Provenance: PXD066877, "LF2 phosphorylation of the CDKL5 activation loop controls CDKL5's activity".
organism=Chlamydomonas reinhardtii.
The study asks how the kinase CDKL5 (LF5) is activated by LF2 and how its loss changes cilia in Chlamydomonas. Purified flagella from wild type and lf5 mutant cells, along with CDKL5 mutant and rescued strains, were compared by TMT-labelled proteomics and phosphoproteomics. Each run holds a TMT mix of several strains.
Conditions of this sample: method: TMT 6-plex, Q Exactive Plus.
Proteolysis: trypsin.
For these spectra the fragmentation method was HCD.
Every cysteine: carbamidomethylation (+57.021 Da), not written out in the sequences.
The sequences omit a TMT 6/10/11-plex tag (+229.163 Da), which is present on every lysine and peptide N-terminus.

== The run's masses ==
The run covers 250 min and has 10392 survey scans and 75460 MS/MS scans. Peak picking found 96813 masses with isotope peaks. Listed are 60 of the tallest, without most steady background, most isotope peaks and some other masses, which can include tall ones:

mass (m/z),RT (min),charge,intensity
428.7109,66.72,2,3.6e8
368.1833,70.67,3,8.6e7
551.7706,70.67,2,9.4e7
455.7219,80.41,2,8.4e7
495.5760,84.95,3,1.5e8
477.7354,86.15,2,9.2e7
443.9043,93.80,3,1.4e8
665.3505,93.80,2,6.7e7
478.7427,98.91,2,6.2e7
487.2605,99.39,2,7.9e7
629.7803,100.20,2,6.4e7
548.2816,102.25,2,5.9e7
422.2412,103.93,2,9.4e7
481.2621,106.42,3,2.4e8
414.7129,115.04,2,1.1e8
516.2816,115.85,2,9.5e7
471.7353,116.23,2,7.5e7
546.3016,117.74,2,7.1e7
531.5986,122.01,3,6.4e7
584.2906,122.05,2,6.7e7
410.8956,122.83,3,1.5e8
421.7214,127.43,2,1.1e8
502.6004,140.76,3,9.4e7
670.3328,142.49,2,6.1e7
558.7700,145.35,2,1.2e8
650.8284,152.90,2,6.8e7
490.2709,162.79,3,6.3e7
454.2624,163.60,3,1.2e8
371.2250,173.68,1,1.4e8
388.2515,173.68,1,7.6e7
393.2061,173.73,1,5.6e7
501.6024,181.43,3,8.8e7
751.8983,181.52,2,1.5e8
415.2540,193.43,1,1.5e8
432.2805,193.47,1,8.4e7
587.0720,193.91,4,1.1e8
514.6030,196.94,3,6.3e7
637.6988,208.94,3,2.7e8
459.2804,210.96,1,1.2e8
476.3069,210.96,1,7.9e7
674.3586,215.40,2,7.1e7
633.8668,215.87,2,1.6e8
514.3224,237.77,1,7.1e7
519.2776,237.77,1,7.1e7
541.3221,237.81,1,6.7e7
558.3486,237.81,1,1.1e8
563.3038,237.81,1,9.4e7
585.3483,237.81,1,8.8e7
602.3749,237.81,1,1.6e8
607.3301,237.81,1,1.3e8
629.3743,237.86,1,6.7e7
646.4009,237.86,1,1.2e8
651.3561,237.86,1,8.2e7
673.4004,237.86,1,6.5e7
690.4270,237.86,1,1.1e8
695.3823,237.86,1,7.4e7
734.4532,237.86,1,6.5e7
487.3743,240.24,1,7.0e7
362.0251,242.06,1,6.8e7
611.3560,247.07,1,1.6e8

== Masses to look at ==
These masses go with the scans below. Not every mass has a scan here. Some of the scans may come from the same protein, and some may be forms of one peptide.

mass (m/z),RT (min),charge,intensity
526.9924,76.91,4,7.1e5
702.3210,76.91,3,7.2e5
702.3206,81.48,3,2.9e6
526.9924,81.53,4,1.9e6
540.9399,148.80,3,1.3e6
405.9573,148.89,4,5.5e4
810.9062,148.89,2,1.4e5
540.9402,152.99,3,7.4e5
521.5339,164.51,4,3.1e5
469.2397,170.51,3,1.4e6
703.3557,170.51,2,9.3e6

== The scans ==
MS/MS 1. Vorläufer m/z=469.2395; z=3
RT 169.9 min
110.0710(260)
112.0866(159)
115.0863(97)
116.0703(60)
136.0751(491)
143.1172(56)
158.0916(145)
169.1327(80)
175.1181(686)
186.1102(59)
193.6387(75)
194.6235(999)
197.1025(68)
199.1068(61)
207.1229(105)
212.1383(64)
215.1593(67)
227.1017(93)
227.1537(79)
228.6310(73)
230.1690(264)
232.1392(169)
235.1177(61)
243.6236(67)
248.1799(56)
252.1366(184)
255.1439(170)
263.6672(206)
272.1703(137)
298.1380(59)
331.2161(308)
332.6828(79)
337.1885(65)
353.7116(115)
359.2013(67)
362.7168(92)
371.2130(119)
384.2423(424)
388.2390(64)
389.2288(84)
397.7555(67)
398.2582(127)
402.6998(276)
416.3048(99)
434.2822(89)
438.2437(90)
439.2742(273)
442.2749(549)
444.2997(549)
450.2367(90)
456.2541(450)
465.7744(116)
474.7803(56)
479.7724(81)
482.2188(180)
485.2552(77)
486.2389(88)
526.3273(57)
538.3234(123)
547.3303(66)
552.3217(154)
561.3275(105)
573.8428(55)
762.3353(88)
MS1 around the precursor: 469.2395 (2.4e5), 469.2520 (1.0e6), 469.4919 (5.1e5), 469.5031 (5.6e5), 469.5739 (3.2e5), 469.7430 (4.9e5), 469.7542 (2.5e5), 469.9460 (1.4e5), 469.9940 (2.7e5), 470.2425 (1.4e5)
Peptide call: AT[Phospho]PGGSAVPSPR, very high, 99%
Peak identities:
110.0710(260) "?"
112.0866(159) "imm R-NH3"
115.0863(97) "?"
116.0703(60) "?"
136.0751(491) "?"
143.1172(56) "?"
158.0916(145) "y1-NH3"
169.1327(80) "?"
175.1181(686) "y1"
186.1102(59) "?"
193.6387(75) "?"
194.6235(999) "?"
197.1025(68) "?"
199.1068(61) "?"
207.1229(105) "?"
212.1383(64) "?"
215.1593(67) "?"
227.1017(93) "?"
227.1537(79) "?"
228.6310(73) "y4²⁺"
230.1690(264) "tag ion"
232.1392(169) "?"
235.1177(61) "?"
243.6236(67) "?"
248.1799(56) "?"
252.1366(184) "?"
255.1439(170) "y2-NH3"
263.6672(206) "?"
272.1703(137) "y2"
298.1380(59) "?"
331.2161(308) "?"
332.6828(79) "?"
337.1885(65) "?"
353.7116(115) "?"
359.2013(67) "y3"
362.7168(92) "?"
371.2130(119) "?"
384.2423(424) "b2-H3PO4"
388.2390(64) "?"
389.2288(84) "?"
397.7555(67) "?"
398.2582(127) "?"
402.6998(276) "?"
416.3048(99) "?"
434.2822(89) "?"
438.2437(90) "y4-H2O"
439.2742(273) "?"
442.2749(549) "?"
444.2997(549) "?"
450.2367(90) "?"
456.2541(450) "y4"
465.7744(116) "?"
474.7803(56) "?"
479.7724(81) "?"
482.2188(180) "b2"
485.2552(77) "?"
486.2389(88) "?"
526.3273(57) "?"
538.3234(123) "?"
547.3303(66) "?"
552.3217(154) "?"
561.3275(105) "?"
573.8428(55) "?"
762.3353(88) "b6-H2O"

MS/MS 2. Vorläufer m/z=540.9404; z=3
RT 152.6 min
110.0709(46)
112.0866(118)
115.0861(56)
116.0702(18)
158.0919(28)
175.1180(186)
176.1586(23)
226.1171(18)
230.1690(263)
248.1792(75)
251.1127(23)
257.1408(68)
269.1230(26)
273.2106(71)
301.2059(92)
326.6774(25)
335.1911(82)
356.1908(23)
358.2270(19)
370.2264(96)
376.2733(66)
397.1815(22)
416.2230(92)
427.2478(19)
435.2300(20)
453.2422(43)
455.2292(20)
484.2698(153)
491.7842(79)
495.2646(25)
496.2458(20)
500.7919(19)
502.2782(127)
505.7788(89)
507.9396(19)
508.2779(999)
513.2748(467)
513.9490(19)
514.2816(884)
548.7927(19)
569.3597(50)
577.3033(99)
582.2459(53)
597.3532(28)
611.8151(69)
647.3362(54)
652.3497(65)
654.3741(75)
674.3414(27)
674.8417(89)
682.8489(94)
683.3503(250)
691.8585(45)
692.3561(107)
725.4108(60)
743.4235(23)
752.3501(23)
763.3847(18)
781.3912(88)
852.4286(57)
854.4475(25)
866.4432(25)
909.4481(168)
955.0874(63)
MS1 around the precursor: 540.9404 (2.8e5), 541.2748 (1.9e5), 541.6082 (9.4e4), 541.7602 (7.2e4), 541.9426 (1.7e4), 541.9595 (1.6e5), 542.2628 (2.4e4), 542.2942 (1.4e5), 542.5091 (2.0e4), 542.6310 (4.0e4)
Peptide call: AS[Phospho]GGIGAERPPSGR, very high, 99%
Peak identities:
110.0709(46) "?"
112.0866(118) "imm R-NH3"
115.0861(56) "?"
116.0702(18) "?"
158.0919(28) "y1-NH3"
175.1180(186) "y1"
176.1586(23) "?"
226.1171(18) "?"
230.1690(263) "tag ion"
248.1792(75) "?"
251.1127(23) "?"
257.1408(68) "y5²⁺"
269.1230(26) "?"
273.2106(71) "a1"
301.2059(92) "b1"
326.6774(25) "y6-NH3²⁺"
335.1911(82) "y6²⁺"
356.1908(23) "?"
358.2270(19) "?"
370.2264(96) "b2-H3PO4"
376.2733(66) "?"
397.1815(22) "?"
416.2230(92) "y4"
427.2478(19) "b3-H3PO4"
435.2300(20) "y8²⁺"
453.2422(43) "?"
455.2292(20) "y9-NH3²⁺"
484.2698(153) "b4-H3PO4"
491.7842(79) "?"
495.2646(25) "y5-H2O"
496.2458(20) "y5-NH3"
500.7919(19) "?"
502.2782(127) "?"
505.7788(89) "b9-H3PO4²⁺"
507.9396(19) "?"
508.2779(999) "precursor-H3PO4³⁺"
513.2748(467) "y5"
513.9490(19) "?"
514.2816(884) "?"
548.7927(19) "y11²⁺"
569.3597(50) "?"
577.3033(99) "y12²⁺"
582.2459(53) "b4"
597.3532(28) "b5-H3PO4"
611.8151(69) "y13-H3PO4²⁺"
647.3362(54) "?"
652.3497(65) "y6-NH3"
654.3741(75) "b6-H3PO4"
674.3414(27) "?"
674.8417(89) "?"
682.8489(94) "?"
683.3503(250) "?"
691.8585(45) "?"
692.3561(107) "?"
725.4108(60) "b7-H3PO4"
743.4235(23) "?"
752.3501(23) "b6"
763.3847(18) "?"
781.3912(88) "y7-NH3"
852.4286(57) "y8-NH3"
854.4475(25) "b8-H3PO4"
866.4432(25) "?"
909.4481(168) "y9-NH3"
955.0874(63) "?"

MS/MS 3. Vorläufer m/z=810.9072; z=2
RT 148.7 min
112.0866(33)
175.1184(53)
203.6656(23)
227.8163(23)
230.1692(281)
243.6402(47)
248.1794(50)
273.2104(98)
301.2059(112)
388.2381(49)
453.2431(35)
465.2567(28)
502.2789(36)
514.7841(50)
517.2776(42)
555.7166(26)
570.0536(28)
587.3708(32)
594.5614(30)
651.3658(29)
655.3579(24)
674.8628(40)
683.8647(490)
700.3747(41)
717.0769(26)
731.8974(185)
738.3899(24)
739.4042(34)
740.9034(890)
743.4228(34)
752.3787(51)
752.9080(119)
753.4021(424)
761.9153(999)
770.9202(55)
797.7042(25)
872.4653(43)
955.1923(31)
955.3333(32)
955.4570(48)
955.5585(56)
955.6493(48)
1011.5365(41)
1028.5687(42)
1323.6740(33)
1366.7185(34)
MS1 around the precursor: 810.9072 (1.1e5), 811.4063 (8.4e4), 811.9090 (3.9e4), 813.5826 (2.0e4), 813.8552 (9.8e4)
Peptide call: ASGGIGAERPPS[Phospho]GR, very high, 99%
Peak identities:
112.0866(33) "imm R-NH3"
175.1184(53) "y1"
203.6656(23) "?"
227.8163(23) "?"
230.1692(281) "tag ion"
243.6402(47) "?"
248.1794(50) "?"
273.2104(98) "a1"
301.2059(112) "b1"
388.2381(49) "b2"
453.2431(35) "?"
465.2567(28) "?"
502.2789(36) "b4"
514.7841(50) "b9²⁺"
517.2776(42) "?"
555.7166(26) "?"
570.0536(28) "?"
587.3708(32) "?"
594.5614(30) "?"
651.3658(29) "y6-H3PO4"
655.3579(24) "?"
674.8628(40) "b13-H3PO4²⁺"
683.8647(490) "?"
700.3747(41) "?"
717.0769(26) "?"
731.8974(185) "?"
738.3899(24) "?"
739.4042(34) "?"
740.9034(890) "?"
743.4228(34) "b7"
752.3787(51) "?"
752.9080(119) "?"
753.4021(424) "?"
761.9153(999) "precursor-H3PO4²⁺"
770.9202(55) "?"
797.7042(25) "?"
872.4653(43) "b8"
955.1923(31) "?"
955.3333(32) "?"
955.4570(48) "?"
955.5585(56) "?"
955.6493(48) "?"
1011.5365(41) "b9-NH3"
1028.5687(42) "b9"
1323.6740(33) "?"
1366.7185(34) "?"

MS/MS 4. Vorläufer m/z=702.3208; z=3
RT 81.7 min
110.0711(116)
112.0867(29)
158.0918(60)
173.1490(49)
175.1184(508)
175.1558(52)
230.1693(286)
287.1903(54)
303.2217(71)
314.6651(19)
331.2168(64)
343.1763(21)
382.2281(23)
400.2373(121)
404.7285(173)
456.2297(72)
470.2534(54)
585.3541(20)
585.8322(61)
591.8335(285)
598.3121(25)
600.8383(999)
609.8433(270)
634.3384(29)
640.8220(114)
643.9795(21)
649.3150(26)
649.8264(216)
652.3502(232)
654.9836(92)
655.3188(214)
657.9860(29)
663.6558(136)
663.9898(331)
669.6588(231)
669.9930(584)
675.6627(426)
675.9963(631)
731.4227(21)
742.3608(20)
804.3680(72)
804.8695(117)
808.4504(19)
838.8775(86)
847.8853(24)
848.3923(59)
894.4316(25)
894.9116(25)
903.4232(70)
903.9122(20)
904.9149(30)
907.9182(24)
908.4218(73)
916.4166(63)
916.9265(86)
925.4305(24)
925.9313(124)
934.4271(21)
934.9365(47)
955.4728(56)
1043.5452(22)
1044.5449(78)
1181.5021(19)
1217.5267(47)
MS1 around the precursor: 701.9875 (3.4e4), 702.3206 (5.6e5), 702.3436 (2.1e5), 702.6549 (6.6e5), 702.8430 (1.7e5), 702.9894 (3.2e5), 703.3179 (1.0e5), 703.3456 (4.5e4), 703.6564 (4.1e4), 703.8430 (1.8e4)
Peptide call: TS[Phospho]GGGGGGGGGGGGDRPVSGHR, high, 90%
Peak identities:
110.0711(116) "imm H"
112.0867(29) "imm R-NH3"
158.0918(60) "y1-NH3"
173.1490(49) "?"
175.1184(508) "y1"
175.1558(52) "?"
230.1693(286) "tag ion"
287.1903(54) "?"
303.2217(71) "a1"
314.6651(19) "?"
331.2168(64) "b1"
343.1763(21) "?"
382.2281(23) "?"
400.2373(121) "b2-H3PO4"
404.7285(173) "y7²⁺"
456.2297(72) "y4"
470.2534(54) "?"
585.3541(20) "?"
585.8322(61) "?"
591.8335(285) "?"
598.3121(25) "?"
600.8383(999) "?"
609.8433(270) "?"
634.3384(29) "y6-H2O"
640.8220(114) "?"
643.9795(21) "?"
649.3150(26) "?"
649.8264(216) "?"
652.3502(232) "y6"
654.9836(92) "?"
655.3188(214) "?"
657.9860(29) "?"
663.6558(136) "?"
663.9898(331) "?"
669.6588(231) "precursor-H3PO4³⁺"
669.9930(584) "?"
675.6627(426) "?"
675.9963(631) "?"
731.4227(21) "?"
742.3608(20) "b8-H3PO4"
804.3680(72) "y20²⁺"
804.8695(117) "y20²⁺ 13C"
808.4504(19) "y7"
838.8775(86) "y21-H3PO4²⁺"
847.8853(24) "?"
848.3923(59) "b20-H3PO4²⁺"
894.4316(25) "?"
894.9116(25) "?"
903.4232(70) "?"
903.9122(20) "?"
904.9149(30) "?"
907.9182(24) "?"
908.4218(73) "?"
916.4166(63) "?"
916.9265(86) "b21-H3PO4²⁺"
925.4305(24) "?"
925.9313(124) "?"
934.4271(21) "?"
934.9365(47) "?"
955.4728(56) "?"
1043.5452(22) "?"
1044.5449(78) "?"
1181.5021(19) "?"
1217.5267(47) "?"

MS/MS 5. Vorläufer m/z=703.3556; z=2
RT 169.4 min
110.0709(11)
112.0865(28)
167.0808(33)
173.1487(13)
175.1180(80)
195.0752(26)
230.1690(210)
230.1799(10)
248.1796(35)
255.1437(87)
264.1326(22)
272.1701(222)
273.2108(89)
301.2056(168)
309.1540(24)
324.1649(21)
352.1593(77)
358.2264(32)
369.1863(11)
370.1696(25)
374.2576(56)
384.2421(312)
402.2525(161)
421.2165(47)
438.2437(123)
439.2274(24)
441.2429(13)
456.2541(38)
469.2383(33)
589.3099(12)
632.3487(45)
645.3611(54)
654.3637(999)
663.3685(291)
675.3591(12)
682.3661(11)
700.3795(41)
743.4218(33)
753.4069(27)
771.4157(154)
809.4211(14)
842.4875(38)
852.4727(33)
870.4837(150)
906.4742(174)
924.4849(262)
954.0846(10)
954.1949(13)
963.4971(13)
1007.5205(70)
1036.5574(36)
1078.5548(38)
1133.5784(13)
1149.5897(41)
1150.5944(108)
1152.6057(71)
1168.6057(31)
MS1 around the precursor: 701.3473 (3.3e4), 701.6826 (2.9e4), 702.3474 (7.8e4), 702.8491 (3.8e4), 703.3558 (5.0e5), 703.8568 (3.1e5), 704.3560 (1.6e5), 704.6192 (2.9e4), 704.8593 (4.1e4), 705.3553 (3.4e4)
Peptide call: ATPGGSAVPS[Phospho]PR, very high, 99%
Peak identities:
110.0709(11) "?"
112.0865(28) "imm R-NH3"
167.0808(33) "?"
173.1487(13) "?"
175.1180(80) "y1"
195.0752(26) "?"
230.1690(210) "tag ion"
230.1799(10) "?"
248.1796(35) "?"
255.1437(87) "y2-NH3"
264.1326(22) "?"
272.1701(222) "y2"
273.2108(89) "a1"
301.2056(168) "b1"
309.1540(24) "?"
324.1649(21) "?"
352.1593(77) "?"
358.2264(32) "?"
369.1863(11) "?"
370.1696(25) "int(PGGSA)"
374.2576(56) "a2"
384.2421(312) "b2-H2O"
402.2525(161) "b2"
421.2165(47) "?"
438.2437(123) "y4-H3PO4"
439.2274(24) "?"
441.2429(13) "?"
456.2541(38) "?"
469.2383(33) "int(PGGSAV)"
589.3099(12) "?"
632.3487(45) "?"
645.3611(54) "?"
654.3637(999) "precursor-H3PO4²⁺"
663.3685(291) "?"
675.3591(12) "?"
682.3661(11) "b6-H2O"
700.3795(41) "b6"
743.4218(33) "a7"
753.4069(27) "b7-H2O"
771.4157(154) "b7"
809.4211(14) "y9-H3PO4"
842.4875(38) "a8"
852.4727(33) "b8-H2O"
870.4837(150) "b8"
906.4742(174) "y10-H3PO4"
924.4849(262) "?"
954.0846(10) "?"
954.1949(13) "?"
963.4971(13) "?"
1007.5205(70) "y11-H3PO4"
1036.5574(36) "b10-H3PO4"
1078.5548(38) "?"
1133.5784(13) "?"
1149.5897(41) "?"
1150.5944(108) "?"
1152.6057(71) "?"
1168.6057(31) "?"

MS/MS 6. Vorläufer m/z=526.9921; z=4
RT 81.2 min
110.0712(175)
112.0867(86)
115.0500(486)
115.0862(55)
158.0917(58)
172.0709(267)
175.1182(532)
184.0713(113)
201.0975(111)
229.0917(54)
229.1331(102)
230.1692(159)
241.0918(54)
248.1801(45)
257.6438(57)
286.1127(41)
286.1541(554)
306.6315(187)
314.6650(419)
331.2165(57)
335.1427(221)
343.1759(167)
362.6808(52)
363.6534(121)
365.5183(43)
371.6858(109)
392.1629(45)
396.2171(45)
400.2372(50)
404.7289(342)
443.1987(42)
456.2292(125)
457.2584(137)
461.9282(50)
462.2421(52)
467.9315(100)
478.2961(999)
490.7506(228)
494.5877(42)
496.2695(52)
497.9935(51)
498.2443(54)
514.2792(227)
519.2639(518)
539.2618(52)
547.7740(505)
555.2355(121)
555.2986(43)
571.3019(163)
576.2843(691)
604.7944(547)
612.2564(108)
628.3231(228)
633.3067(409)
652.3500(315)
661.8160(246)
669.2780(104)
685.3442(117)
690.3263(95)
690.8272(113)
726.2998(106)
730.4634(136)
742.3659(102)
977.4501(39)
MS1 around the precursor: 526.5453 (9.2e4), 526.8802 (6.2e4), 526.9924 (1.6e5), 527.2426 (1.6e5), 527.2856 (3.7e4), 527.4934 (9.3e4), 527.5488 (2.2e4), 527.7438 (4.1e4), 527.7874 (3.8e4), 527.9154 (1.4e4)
Same neutral mass as scan 4, at another charge and at about the same time. Recurring here: scan 4's b1, y1, y4, y6 and y7²⁺.
Peptide call: TS[Phospho]GGGGGGGGGGGGDRPVSGHR, low, 60%; T[Phospho]SGGGGGGGGGGGGDRPVSGHR, very low, 35%
Peak identities (first sequence):
110.0712(175) "imm H"
112.0867(86) "imm R-NH3"
115.0500(486) "int(GG)"
115.0862(55) "?"
158.0917(58) "y1-NH3"
172.0709(267) "int(GGG)"
175.1182(532) "y1"
184.0713(113) "?"
201.0975(111) "?"
229.0917(54) "int(GGGG)"
229.1331(102) "?"
230.1692(159) "tag ion"
241.0918(54) "?"
248.1801(45) "?"
257.6438(57) "?"
286.1127(41) "?"
286.1541(554) "?"
306.6315(187) "?"
314.6650(419) "?"
331.2165(57) "b1"
335.1427(221) "?"
343.1759(167) "?"
362.6808(52) "?"
363.6534(121) "?"
365.5183(43) "y11³⁺"
371.6858(109) "?"
392.1629(45) "?"
396.2171(45) "y7-NH3²⁺"
400.2372(50) "b2-H3PO4"
404.7289(342) "y7²⁺"
443.1987(42) "?"
456.2292(125) "y4"
457.2584(137) "b3-H3PO4"
461.9282(50) "?"
462.2421(52) "y8²⁺"
467.9315(100) "?"
478.2961(999) "?"
490.7506(228) "y9²⁺"
494.5877(42) "?"
496.2695(52) "?"
497.9935(51) "?"
498.2443(54) "?"
514.2792(227) "b4-H3PO4"
519.2639(518) "y10²⁺"
539.2618(52) "y11-NH3²⁺"
547.7740(505) "y11²⁺"
555.2355(121) "b3"
555.2986(43) "y5"
571.3019(163) "b5-H3PO4"
576.2843(691) "y12²⁺"
604.7944(547) "y13²⁺"
612.2564(108) "b4"
628.3231(228) "b6-H3PO4"
633.3067(409) "y14²⁺"
652.3500(315) "y6"
661.8160(246) "y15²⁺"
669.2780(104) "b5"
685.3442(117) "b7-H3PO4"
690.3263(95) "y16²⁺"
690.8272(113) "y16²⁺ 13C"
726.2998(106) "b6"
730.4634(136) "?"
742.3659(102) "b8-H3PO4"
977.4501(39) "?"

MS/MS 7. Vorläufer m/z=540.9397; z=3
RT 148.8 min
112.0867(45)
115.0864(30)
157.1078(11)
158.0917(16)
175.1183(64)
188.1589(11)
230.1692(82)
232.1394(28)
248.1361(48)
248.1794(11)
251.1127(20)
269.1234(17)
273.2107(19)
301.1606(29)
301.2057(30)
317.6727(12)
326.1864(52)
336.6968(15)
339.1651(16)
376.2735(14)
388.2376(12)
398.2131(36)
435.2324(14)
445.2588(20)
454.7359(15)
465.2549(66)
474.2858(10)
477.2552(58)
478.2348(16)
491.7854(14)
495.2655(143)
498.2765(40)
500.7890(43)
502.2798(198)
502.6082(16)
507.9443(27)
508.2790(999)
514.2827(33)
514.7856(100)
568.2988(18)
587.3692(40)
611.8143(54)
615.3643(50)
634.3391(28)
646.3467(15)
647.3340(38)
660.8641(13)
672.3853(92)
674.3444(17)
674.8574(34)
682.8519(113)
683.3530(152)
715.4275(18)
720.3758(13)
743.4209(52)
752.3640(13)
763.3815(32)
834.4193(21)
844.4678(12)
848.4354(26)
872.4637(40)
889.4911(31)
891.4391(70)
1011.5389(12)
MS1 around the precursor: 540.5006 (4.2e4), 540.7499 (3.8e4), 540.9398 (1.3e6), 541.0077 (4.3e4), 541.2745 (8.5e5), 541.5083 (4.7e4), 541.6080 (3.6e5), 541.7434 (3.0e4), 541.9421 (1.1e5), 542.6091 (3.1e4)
Same neutral mass as scan 3, in a different charge state and at about the same time. Recurring here: that scan's b1, b2, b4, b7, b8, b9²⁺ and y1.
Peptide call: ASGGIGAERPPS[Phospho]GR, very high, 99%
Peak identities:
112.0867(45) "imm R-NH3"
115.0864(30) "?"
157.1078(11) "y1-H2O"
158.0917(16) "y1-NH3"
175.1183(64) "y1"
188.1589(11) "?"
230.1692(82) "tag ion"
232.1394(28) "y2"
248.1361(48) "y5-H3PO4²⁺"
248.1794(11) "?"
251.1127(20) "?"
269.1234(17) "?"
273.2107(19) "a1"
301.1606(29) "y3-H3PO4"
301.2057(30) "b1"
317.6727(12) "?"
326.1864(52) "y6-H3PO4²⁺"
336.6968(15) "?"
339.1651(16) "?"
376.2735(14) "?"
388.2376(12) "b2"
398.2131(36) "y4-H3PO4"
435.2324(14) "?"
445.2588(20) "b3"
454.7359(15) "y9-H3PO4²⁺"
465.2549(66) "?"
474.2858(10) "a4"
477.2552(58) "?"
478.2348(16) "?"
491.7854(14) "?"
495.2655(143) "y5-H3PO4"
498.2765(40) "?"
500.7890(43) "?"
502.2798(198) "b4"
502.6082(16) "?"
507.9443(27) "?"
508.2790(999) "precursor-H3PO4³⁺"
514.2827(33) "?"
514.7856(100) "b9²⁺"
568.2988(18) "y12-H3PO4²⁺"
587.3692(40) "a5"
611.8143(54) "y13-H3PO4²⁺"
615.3643(50) "b5"
634.3391(28) "?"
646.3467(15) "b12-H3PO4²⁺"
647.3340(38) "?"
660.8641(13) "?"
672.3853(92) "b6"
674.3444(17) "?"
674.8574(34) "b13-H3PO4²⁺"
682.8519(113) "?"
683.3530(152) "?"
715.4275(18) "a7"
720.3758(13) "?"
743.4209(52) "b7"
752.3640(13) "?"
763.3815(32) "?"
834.4193(21) "?"
844.4678(12) "a8"
848.4354(26) "?"
872.4637(40) "b8"
889.4911(31) "?"
891.4391(70) "?"
1011.5389(12) "b9-NH3"

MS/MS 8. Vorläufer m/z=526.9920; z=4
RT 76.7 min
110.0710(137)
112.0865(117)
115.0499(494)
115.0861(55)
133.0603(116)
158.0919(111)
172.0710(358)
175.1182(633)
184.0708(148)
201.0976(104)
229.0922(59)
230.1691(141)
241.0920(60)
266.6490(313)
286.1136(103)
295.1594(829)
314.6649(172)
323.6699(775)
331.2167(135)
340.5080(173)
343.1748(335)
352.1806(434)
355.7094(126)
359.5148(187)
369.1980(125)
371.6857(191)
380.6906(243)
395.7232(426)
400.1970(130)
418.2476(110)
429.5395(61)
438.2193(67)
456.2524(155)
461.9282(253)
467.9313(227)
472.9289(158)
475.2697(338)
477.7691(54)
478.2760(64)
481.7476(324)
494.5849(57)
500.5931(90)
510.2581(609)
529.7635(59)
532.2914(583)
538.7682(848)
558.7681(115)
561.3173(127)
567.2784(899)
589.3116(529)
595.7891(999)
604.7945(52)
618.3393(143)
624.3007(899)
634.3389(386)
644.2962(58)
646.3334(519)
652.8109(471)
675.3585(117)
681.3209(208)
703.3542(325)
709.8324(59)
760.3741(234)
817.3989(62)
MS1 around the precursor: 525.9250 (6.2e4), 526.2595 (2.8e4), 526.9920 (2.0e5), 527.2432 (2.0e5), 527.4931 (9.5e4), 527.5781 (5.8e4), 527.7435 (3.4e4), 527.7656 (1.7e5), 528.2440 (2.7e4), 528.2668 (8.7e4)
Peptide call: TSGGGGGGGGGGGGDRPVS[Phospho]GHR, very high, 99%
Peak identities:
110.0710(137) "imm H"
112.0865(117) "imm R-NH3"
115.0499(494) "int(GG)"
115.0861(55) "?"
133.0603(116) "?"
158.0919(111) "y1-NH3"
172.0710(358) "int(GGG)"
175.1182(633) "y1"
184.0708(148) "?"
201.0976(104) "?"
229.0922(59) "int(GGGG)"
230.1691(141) "tag ion"
241.0920(60) "?"
266.6490(313) "?"
286.1136(103) "?"
295.1594(829) "?"
314.6649(172) "?"
323.6699(775) "?"
331.2167(135) "b1"
340.5080(173) "?"
343.1748(335) "?"
352.1806(434) "?"
355.7094(126) "?"
359.5148(187) "?"
369.1980(125) "y3"
371.6857(191) "?"
380.6906(243) "?"
395.7232(426) "y7-H3PO4²⁺"
400.1970(130) "?"
418.2476(110) "b2"
429.5395(61) "?"
438.2193(67) "y4-H3PO4"
456.2524(155) "?"
461.9282(253) "?"
467.9313(227) "?"
472.9289(158) "?"
475.2697(338) "b3"
477.7691(54) "?"
478.2760(64) "?"
481.7476(324) "y9-H3PO4²⁺"
494.5849(57) "?"
500.5931(90) "?"
510.2581(609) "y10-H3PO4²⁺"
529.7635(59) "?"
532.2914(583) "b4"
538.7682(848) "y11-H3PO4²⁺"
558.7681(115) "?"
561.3173(127) "a5"
567.2784(899) "y12-H3PO4²⁺"
589.3116(529) "b5"
595.7891(999) "y13-H3PO4²⁺"
604.7945(52) "?"
618.3393(143) "a6"
624.3007(899) "y14-H3PO4²⁺"
634.3389(386) "y6-H3PO4"
644.2962(58) "?"
646.3334(519) "b6"
652.8109(471) "y15-H3PO4²⁺"
675.3585(117) "a7"
681.3209(208) "y16-H3PO4²⁺"
703.3542(325) "b7"
709.8324(59) "y17-H3PO4²⁺"
760.3741(234) "b8"
817.3989(62) "b9"

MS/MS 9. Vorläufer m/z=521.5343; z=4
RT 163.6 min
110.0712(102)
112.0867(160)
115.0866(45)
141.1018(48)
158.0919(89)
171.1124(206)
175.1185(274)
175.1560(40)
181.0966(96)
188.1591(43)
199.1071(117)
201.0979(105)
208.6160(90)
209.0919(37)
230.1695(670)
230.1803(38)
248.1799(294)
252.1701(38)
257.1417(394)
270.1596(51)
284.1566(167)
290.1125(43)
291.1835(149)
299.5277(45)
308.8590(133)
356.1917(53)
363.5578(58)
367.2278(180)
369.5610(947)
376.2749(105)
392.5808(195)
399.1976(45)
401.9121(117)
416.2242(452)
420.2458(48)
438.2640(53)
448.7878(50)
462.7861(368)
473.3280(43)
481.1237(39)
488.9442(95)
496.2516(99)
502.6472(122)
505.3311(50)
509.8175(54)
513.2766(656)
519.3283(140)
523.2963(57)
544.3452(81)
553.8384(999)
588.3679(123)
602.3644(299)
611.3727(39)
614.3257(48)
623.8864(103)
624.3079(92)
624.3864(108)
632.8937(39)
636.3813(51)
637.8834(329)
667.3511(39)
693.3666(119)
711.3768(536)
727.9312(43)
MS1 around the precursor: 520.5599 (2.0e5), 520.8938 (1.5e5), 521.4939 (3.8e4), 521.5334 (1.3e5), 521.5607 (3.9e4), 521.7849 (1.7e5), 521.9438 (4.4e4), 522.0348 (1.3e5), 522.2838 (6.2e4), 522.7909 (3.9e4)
Peptide call: HAEKLS[Phospho]PAPTPPGSR, very high, 99%
Peak identities:
110.0712(102) "imm H"
112.0867(160) "imm R-NH3"
115.0866(45) "?"
141.1018(48) "?"
158.0919(89) "y1-NH3"
171.1124(206) "int(PT-CO)"
175.1185(274) "y1"
175.1560(40) "?"
181.0966(96) "int(PT-H2O)"
188.1591(43) "?"
199.1071(117) "int(PT)"
201.0979(105) "?"
208.6160(90) "y4²⁺"
209.0919(37) "?"
230.1695(670) "tag ion"
230.1803(38) "?"
248.1799(294) "?"
252.1701(38) "?"
257.1417(394) "y5²⁺"
270.1596(51) "?"
284.1566(167) "b3²⁺"
290.1125(43) "?"
291.1835(149) "?"
299.5277(45) "?"
308.8590(133) "b4³⁺"
356.1917(53) "y7²⁺"
363.5578(58) "?"
367.2278(180) "b1"
369.5610(947) "?"
376.2749(105) "?"
392.5808(195) "?"
399.1976(45) "y4-NH3"
401.9121(117) "?"
416.2242(452) "y4"
420.2458(48) "?"
438.2640(53) "b2"
448.7878(50) "?"
462.7861(368) "b4²⁺"
473.3280(43) "?"
481.1237(39) "?"
488.9442(95) "?"
496.2516(99) "y5-NH3"
502.6472(122) "?"
505.3311(50) "?"
509.8175(54) "?"
513.2766(656) "y5"
519.3283(140) "b5²⁺"
523.2963(57) "?"
544.3452(81) "?"
553.8384(999) "b6-H3PO4²⁺"
588.3679(123) "?"
602.3644(299) "b7-H3PO4²⁺"
611.3727(39) "?"
614.3257(48) "y6"
623.8864(103) "?"
624.3079(92) "?"
624.3864(108) "?"
632.8937(39) "?"
636.3813(51) "?"
637.8834(329) "b8-H3PO4²⁺"
667.3511(39) "?"
693.3666(119) "y7-H2O"
711.3768(536) "y7"
727.9312(43) "?"

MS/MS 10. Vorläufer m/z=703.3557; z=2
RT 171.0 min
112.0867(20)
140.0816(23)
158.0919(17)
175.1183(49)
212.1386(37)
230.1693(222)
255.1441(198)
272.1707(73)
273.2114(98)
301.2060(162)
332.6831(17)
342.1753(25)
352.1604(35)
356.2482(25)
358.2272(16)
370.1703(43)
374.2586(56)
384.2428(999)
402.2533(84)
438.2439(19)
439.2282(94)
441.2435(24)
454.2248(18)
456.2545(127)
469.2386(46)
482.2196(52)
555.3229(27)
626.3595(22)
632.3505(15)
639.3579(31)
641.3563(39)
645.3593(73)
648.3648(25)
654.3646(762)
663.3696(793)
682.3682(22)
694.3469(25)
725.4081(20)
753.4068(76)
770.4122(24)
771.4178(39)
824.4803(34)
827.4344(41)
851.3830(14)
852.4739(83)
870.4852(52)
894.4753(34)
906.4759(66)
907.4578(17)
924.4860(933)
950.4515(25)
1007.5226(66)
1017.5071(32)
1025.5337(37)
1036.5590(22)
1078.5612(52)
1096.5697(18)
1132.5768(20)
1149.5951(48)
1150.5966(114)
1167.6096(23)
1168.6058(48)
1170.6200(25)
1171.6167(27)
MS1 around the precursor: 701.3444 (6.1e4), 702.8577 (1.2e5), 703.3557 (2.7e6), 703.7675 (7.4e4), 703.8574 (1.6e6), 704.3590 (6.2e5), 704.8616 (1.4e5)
The same neutral mass as scan 1, in a different charge state. Shared peaks include that scan's b2, y1, y2 and y4.
Peptide call: AT[Phospho]PGGSAVPSPR, very high, 99%
Peak identities:
112.0867(20) "imm R-NH3"
140.0816(23) "?"
158.0919(17) "y1-NH3"
175.1183(49) "y1"
212.1386(37) "?"
230.1693(222) "tag ion"
255.1441(198) "y2-NH3"
272.1707(73) "y2"
273.2114(98) "a1"
301.2060(162) "b1"
332.6831(17) "?"
342.1753(25) "y3-NH3"
352.1604(35) "?"
356.2482(25) "?"
358.2272(16) "?"
370.1703(43) "int(PGGSA)"
374.2586(56) "?"
384.2428(999) "b2-H3PO4"
402.2533(84) "?"
438.2439(19) "y4-H2O"
439.2282(94) "y4-NH3"
441.2435(24) "?"
454.2248(18) "a2"
456.2545(127) "y4"
469.2386(46) "int(PGGSAV)"
482.2196(52) "b2"
555.3229(27) "y5"
626.3595(22) "y6"
632.3505(15) "?"
639.3579(31) "?"
641.3563(39) "?"
645.3593(73) "?"
648.3648(25) "?"
654.3646(762) "precursor-H3PO4²⁺"
663.3696(793) "?"
682.3682(22) "b6-H3PO4"
694.3469(25) "precursor-H2O²⁺"
725.4081(20) "?"
753.4068(76) "b7-H3PO4"
770.4122(24) "y8"
771.4178(39) "?"
824.4803(34) "?"
827.4344(41) "y9"
851.3830(14) "b7"
852.4739(83) "b8-H3PO4"
870.4852(52) "?"
894.4753(34) "?"
906.4759(66) "y10-H2O"
907.4578(17) "y10-NH3"
924.4860(933) "y10"
950.4515(25) "b8"
1007.5226(66) "y11-H3PO4"
1017.5071(32) "?"
1025.5337(37) "?"
1036.5590(22) "b10-H3PO4"
1078.5612(52) "?"
1096.5697(18) "?"
1132.5768(20) "?"
1149.5951(48) "?"
1150.5966(114) "?"
1167.6096(23) "?"
1168.6058(48) "?"
1170.6200(25) "?"
1171.6167(27) "?"

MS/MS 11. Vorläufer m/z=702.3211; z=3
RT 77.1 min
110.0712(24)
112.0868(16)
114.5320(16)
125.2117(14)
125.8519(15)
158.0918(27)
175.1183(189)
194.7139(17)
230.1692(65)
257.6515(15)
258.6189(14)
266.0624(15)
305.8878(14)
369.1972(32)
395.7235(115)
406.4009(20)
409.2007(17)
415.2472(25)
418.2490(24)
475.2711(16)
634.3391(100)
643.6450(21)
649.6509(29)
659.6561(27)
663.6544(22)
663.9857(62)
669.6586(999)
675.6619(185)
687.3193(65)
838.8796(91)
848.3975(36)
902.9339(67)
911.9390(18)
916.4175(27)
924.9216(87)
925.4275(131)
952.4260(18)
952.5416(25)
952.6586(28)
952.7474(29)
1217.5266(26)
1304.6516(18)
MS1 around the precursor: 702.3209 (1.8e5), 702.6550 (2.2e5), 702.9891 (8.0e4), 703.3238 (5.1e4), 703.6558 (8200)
The same neutral mass as scan 8, in a different charge state and at about the same time. Recurring here: scan 8's b2, b3, y1 and y3.
Peptide call: TSGGGGGGGGGGGGDRPVS[Phospho]GHR, high, 90%
Peak identities:
110.0712(24) "imm H"
112.0868(16) "imm R-NH3"
114.5320(16) "?"
125.2117(14) "?"
125.8519(15) "?"
158.0918(27) "y1-NH3"
175.1183(189) "y1"
194.7139(17) "?"
230.1692(65) "tag ion"
257.6515(15) "?"
258.6189(14) "?"
266.0624(15) "?"
305.8878(14) "?"
369.1972(32) "y3"
395.7235(115) "y7-H3PO4²⁺"
406.4009(20) "?"
409.2007(17) "?"
415.2472(25) "?"
418.2490(24) "b2"
475.2711(16) "b3"
634.3391(100) "y6-H3PO4"
643.6450(21) "?"
649.6509(29) "?"
659.6561(27) "?"
663.6544(22) "?"
663.9857(62) "?"
669.6586(999) "precursor-H3PO4³⁺"
675.6619(185) "?"
687.3193(65) "b16²⁺"
838.8796(91) "y21-H3PO4²⁺"
848.3975(36) "b20-H3PO4²⁺"
902.9339(67) "?"
911.9390(18) "?"
916.4175(27) "?"
924.9216(87) "?"
925.4275(131) "?"
952.4260(18) "?"
952.5416(25) "?"
952.6586(28) "?"
952.7474(29) "?"
1217.5266(26) "b15"
1304.6516(18) "?"

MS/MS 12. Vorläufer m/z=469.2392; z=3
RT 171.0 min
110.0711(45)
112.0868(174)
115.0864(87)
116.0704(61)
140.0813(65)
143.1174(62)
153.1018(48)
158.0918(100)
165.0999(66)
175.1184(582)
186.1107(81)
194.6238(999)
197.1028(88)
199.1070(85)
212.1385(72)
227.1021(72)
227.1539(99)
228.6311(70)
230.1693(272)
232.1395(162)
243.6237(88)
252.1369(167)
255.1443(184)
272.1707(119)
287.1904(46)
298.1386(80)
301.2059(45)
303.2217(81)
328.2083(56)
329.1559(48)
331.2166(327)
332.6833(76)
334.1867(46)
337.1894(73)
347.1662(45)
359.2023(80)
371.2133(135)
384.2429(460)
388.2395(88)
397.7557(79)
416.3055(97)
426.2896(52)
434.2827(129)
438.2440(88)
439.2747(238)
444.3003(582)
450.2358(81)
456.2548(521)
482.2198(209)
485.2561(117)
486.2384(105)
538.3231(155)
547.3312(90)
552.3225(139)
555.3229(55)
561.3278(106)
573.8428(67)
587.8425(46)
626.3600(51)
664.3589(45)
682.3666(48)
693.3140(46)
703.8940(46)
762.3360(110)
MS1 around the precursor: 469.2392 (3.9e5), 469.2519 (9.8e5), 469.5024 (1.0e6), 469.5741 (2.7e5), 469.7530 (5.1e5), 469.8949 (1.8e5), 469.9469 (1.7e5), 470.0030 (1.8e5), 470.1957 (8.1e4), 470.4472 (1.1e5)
Same neutral mass as scan 5, at another charge, but 2 min later. A modification may sit on another residue here, which would move the fragments between the two sites. The peaks in common include that scan's b1, y1 and y2.
Peptide call: AT[Phospho]PGGSAVPSPR, very high, 99%
Peak identities:
110.0711(45) "?"
112.0868(174) "imm R-NH3"
115.0864(87) "?"
116.0704(61) "?"
140.0813(65) "?"
143.1174(62) "?"
153.1018(48) "?"
158.0918(100) "y1-NH3"
165.0999(66) "?"
175.1184(582) "y1"
186.1107(81) "?"
194.6238(999) "?"
197.1028(88) "?"
199.1070(85) "?"
212.1385(72) "?"
227.1021(72) "?"
227.1539(99) "?"
228.6311(70) "y4²⁺"
230.1693(272) "tag ion"
232.1395(162) "?"
243.6237(88) "?"
252.1369(167) "?"
255.1443(184) "y2-NH3"
272.1707(119) "y2"
287.1904(46) "?"
298.1386(80) "?"
301.2059(45) "b1"
303.2217(81) "?"
328.2083(56) "?"
329.1559(48) "?"
331.2166(327) "?"
332.6833(76) "?"
334.1867(46) "?"
337.1894(73) "?"
347.1662(45) "?"
359.2023(80) "y3"
371.2133(135) "?"
384.2429(460) "b2-H3PO4"
388.2395(88) "?"
397.7557(79) "?"
416.3055(97) "?"
426.2896(52) "?"
434.2827(129) "?"
438.2440(88) "y4-H2O"
439.2747(238) "?"
444.3003(582) "?"
450.2358(81) "?"
456.2548(521) "y4"
482.2198(209) "b2"
485.2561(117) "?"
486.2384(105) "?"
538.3231(155) "?"
547.3312(90) "?"
552.3225(139) "?"
555.3229(55) "y5"
561.3278(106) "?"
573.8428(67) "?"
587.8425(46) "?"
626.3600(51) "y6"
664.3589(45) "?"
682.3666(48) "b6-H3PO4"
693.3140(46) "b5"
703.8940(46) "?"
762.3360(110) "b6-H2O"

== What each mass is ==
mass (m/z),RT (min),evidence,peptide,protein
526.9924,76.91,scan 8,TSGGGGGGGGGGGGDRPVS[Phospho]GHR,Uncharacterized protein (A0A2K3DSB2)
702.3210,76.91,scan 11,TSGGGGGGGGGGGGDRPVS[Phospho]GHR,Uncharacterized protein (A0A2K3DSB2)
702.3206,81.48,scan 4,TS[Phospho]GGGGGGGGGGGGDRPVSGHR,Uncharacterized protein (A0A2K3DSB2)
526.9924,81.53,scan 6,TS[Phospho]GGGGGGGGGGGGDRPVSGHR (site uncertain),Uncharacterized protein (A0A2K3DSB2)
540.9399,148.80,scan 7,ASGGIGAERPPS[Phospho]GR,Uncharacterized protein (A0A2K3DSB2)
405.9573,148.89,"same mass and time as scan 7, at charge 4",ASGGIGAERPPS[Phospho]GR,Uncharacterized protein (A0A2K3DSB2)
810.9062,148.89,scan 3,ASGGIGAERPPS[Phospho]GR,Uncharacterized protein (A0A2K3DSB2)
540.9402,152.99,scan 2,AS[Phospho]GGIGAERPPSGR,Uncharacterized protein (A0A2K3DSB2)
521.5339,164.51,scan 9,HAEKLS[Phospho]PAPTPPGSR,Uncharacterized protein (A0A2K3DSB2)
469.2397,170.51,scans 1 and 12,AT[Phospho]PGGSAVPSPR,Uncharacterized protein (A0A2K3DSB2)
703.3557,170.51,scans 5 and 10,AT[Phospho]PGGSAVPSPR,Uncharacterized protein (A0A2K3DSB2)

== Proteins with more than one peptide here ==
- Scans 1, 2, 3, 4, 5, 6, 7, 8, 9, 10, 11 and 12: 4 peptides of Uncharacterized protein (CHLRE_05g243801v5, A0A2K3DSB2). These scans cover residues 915-929, 1110-1145 and 1442-1453 of its 1772 residues.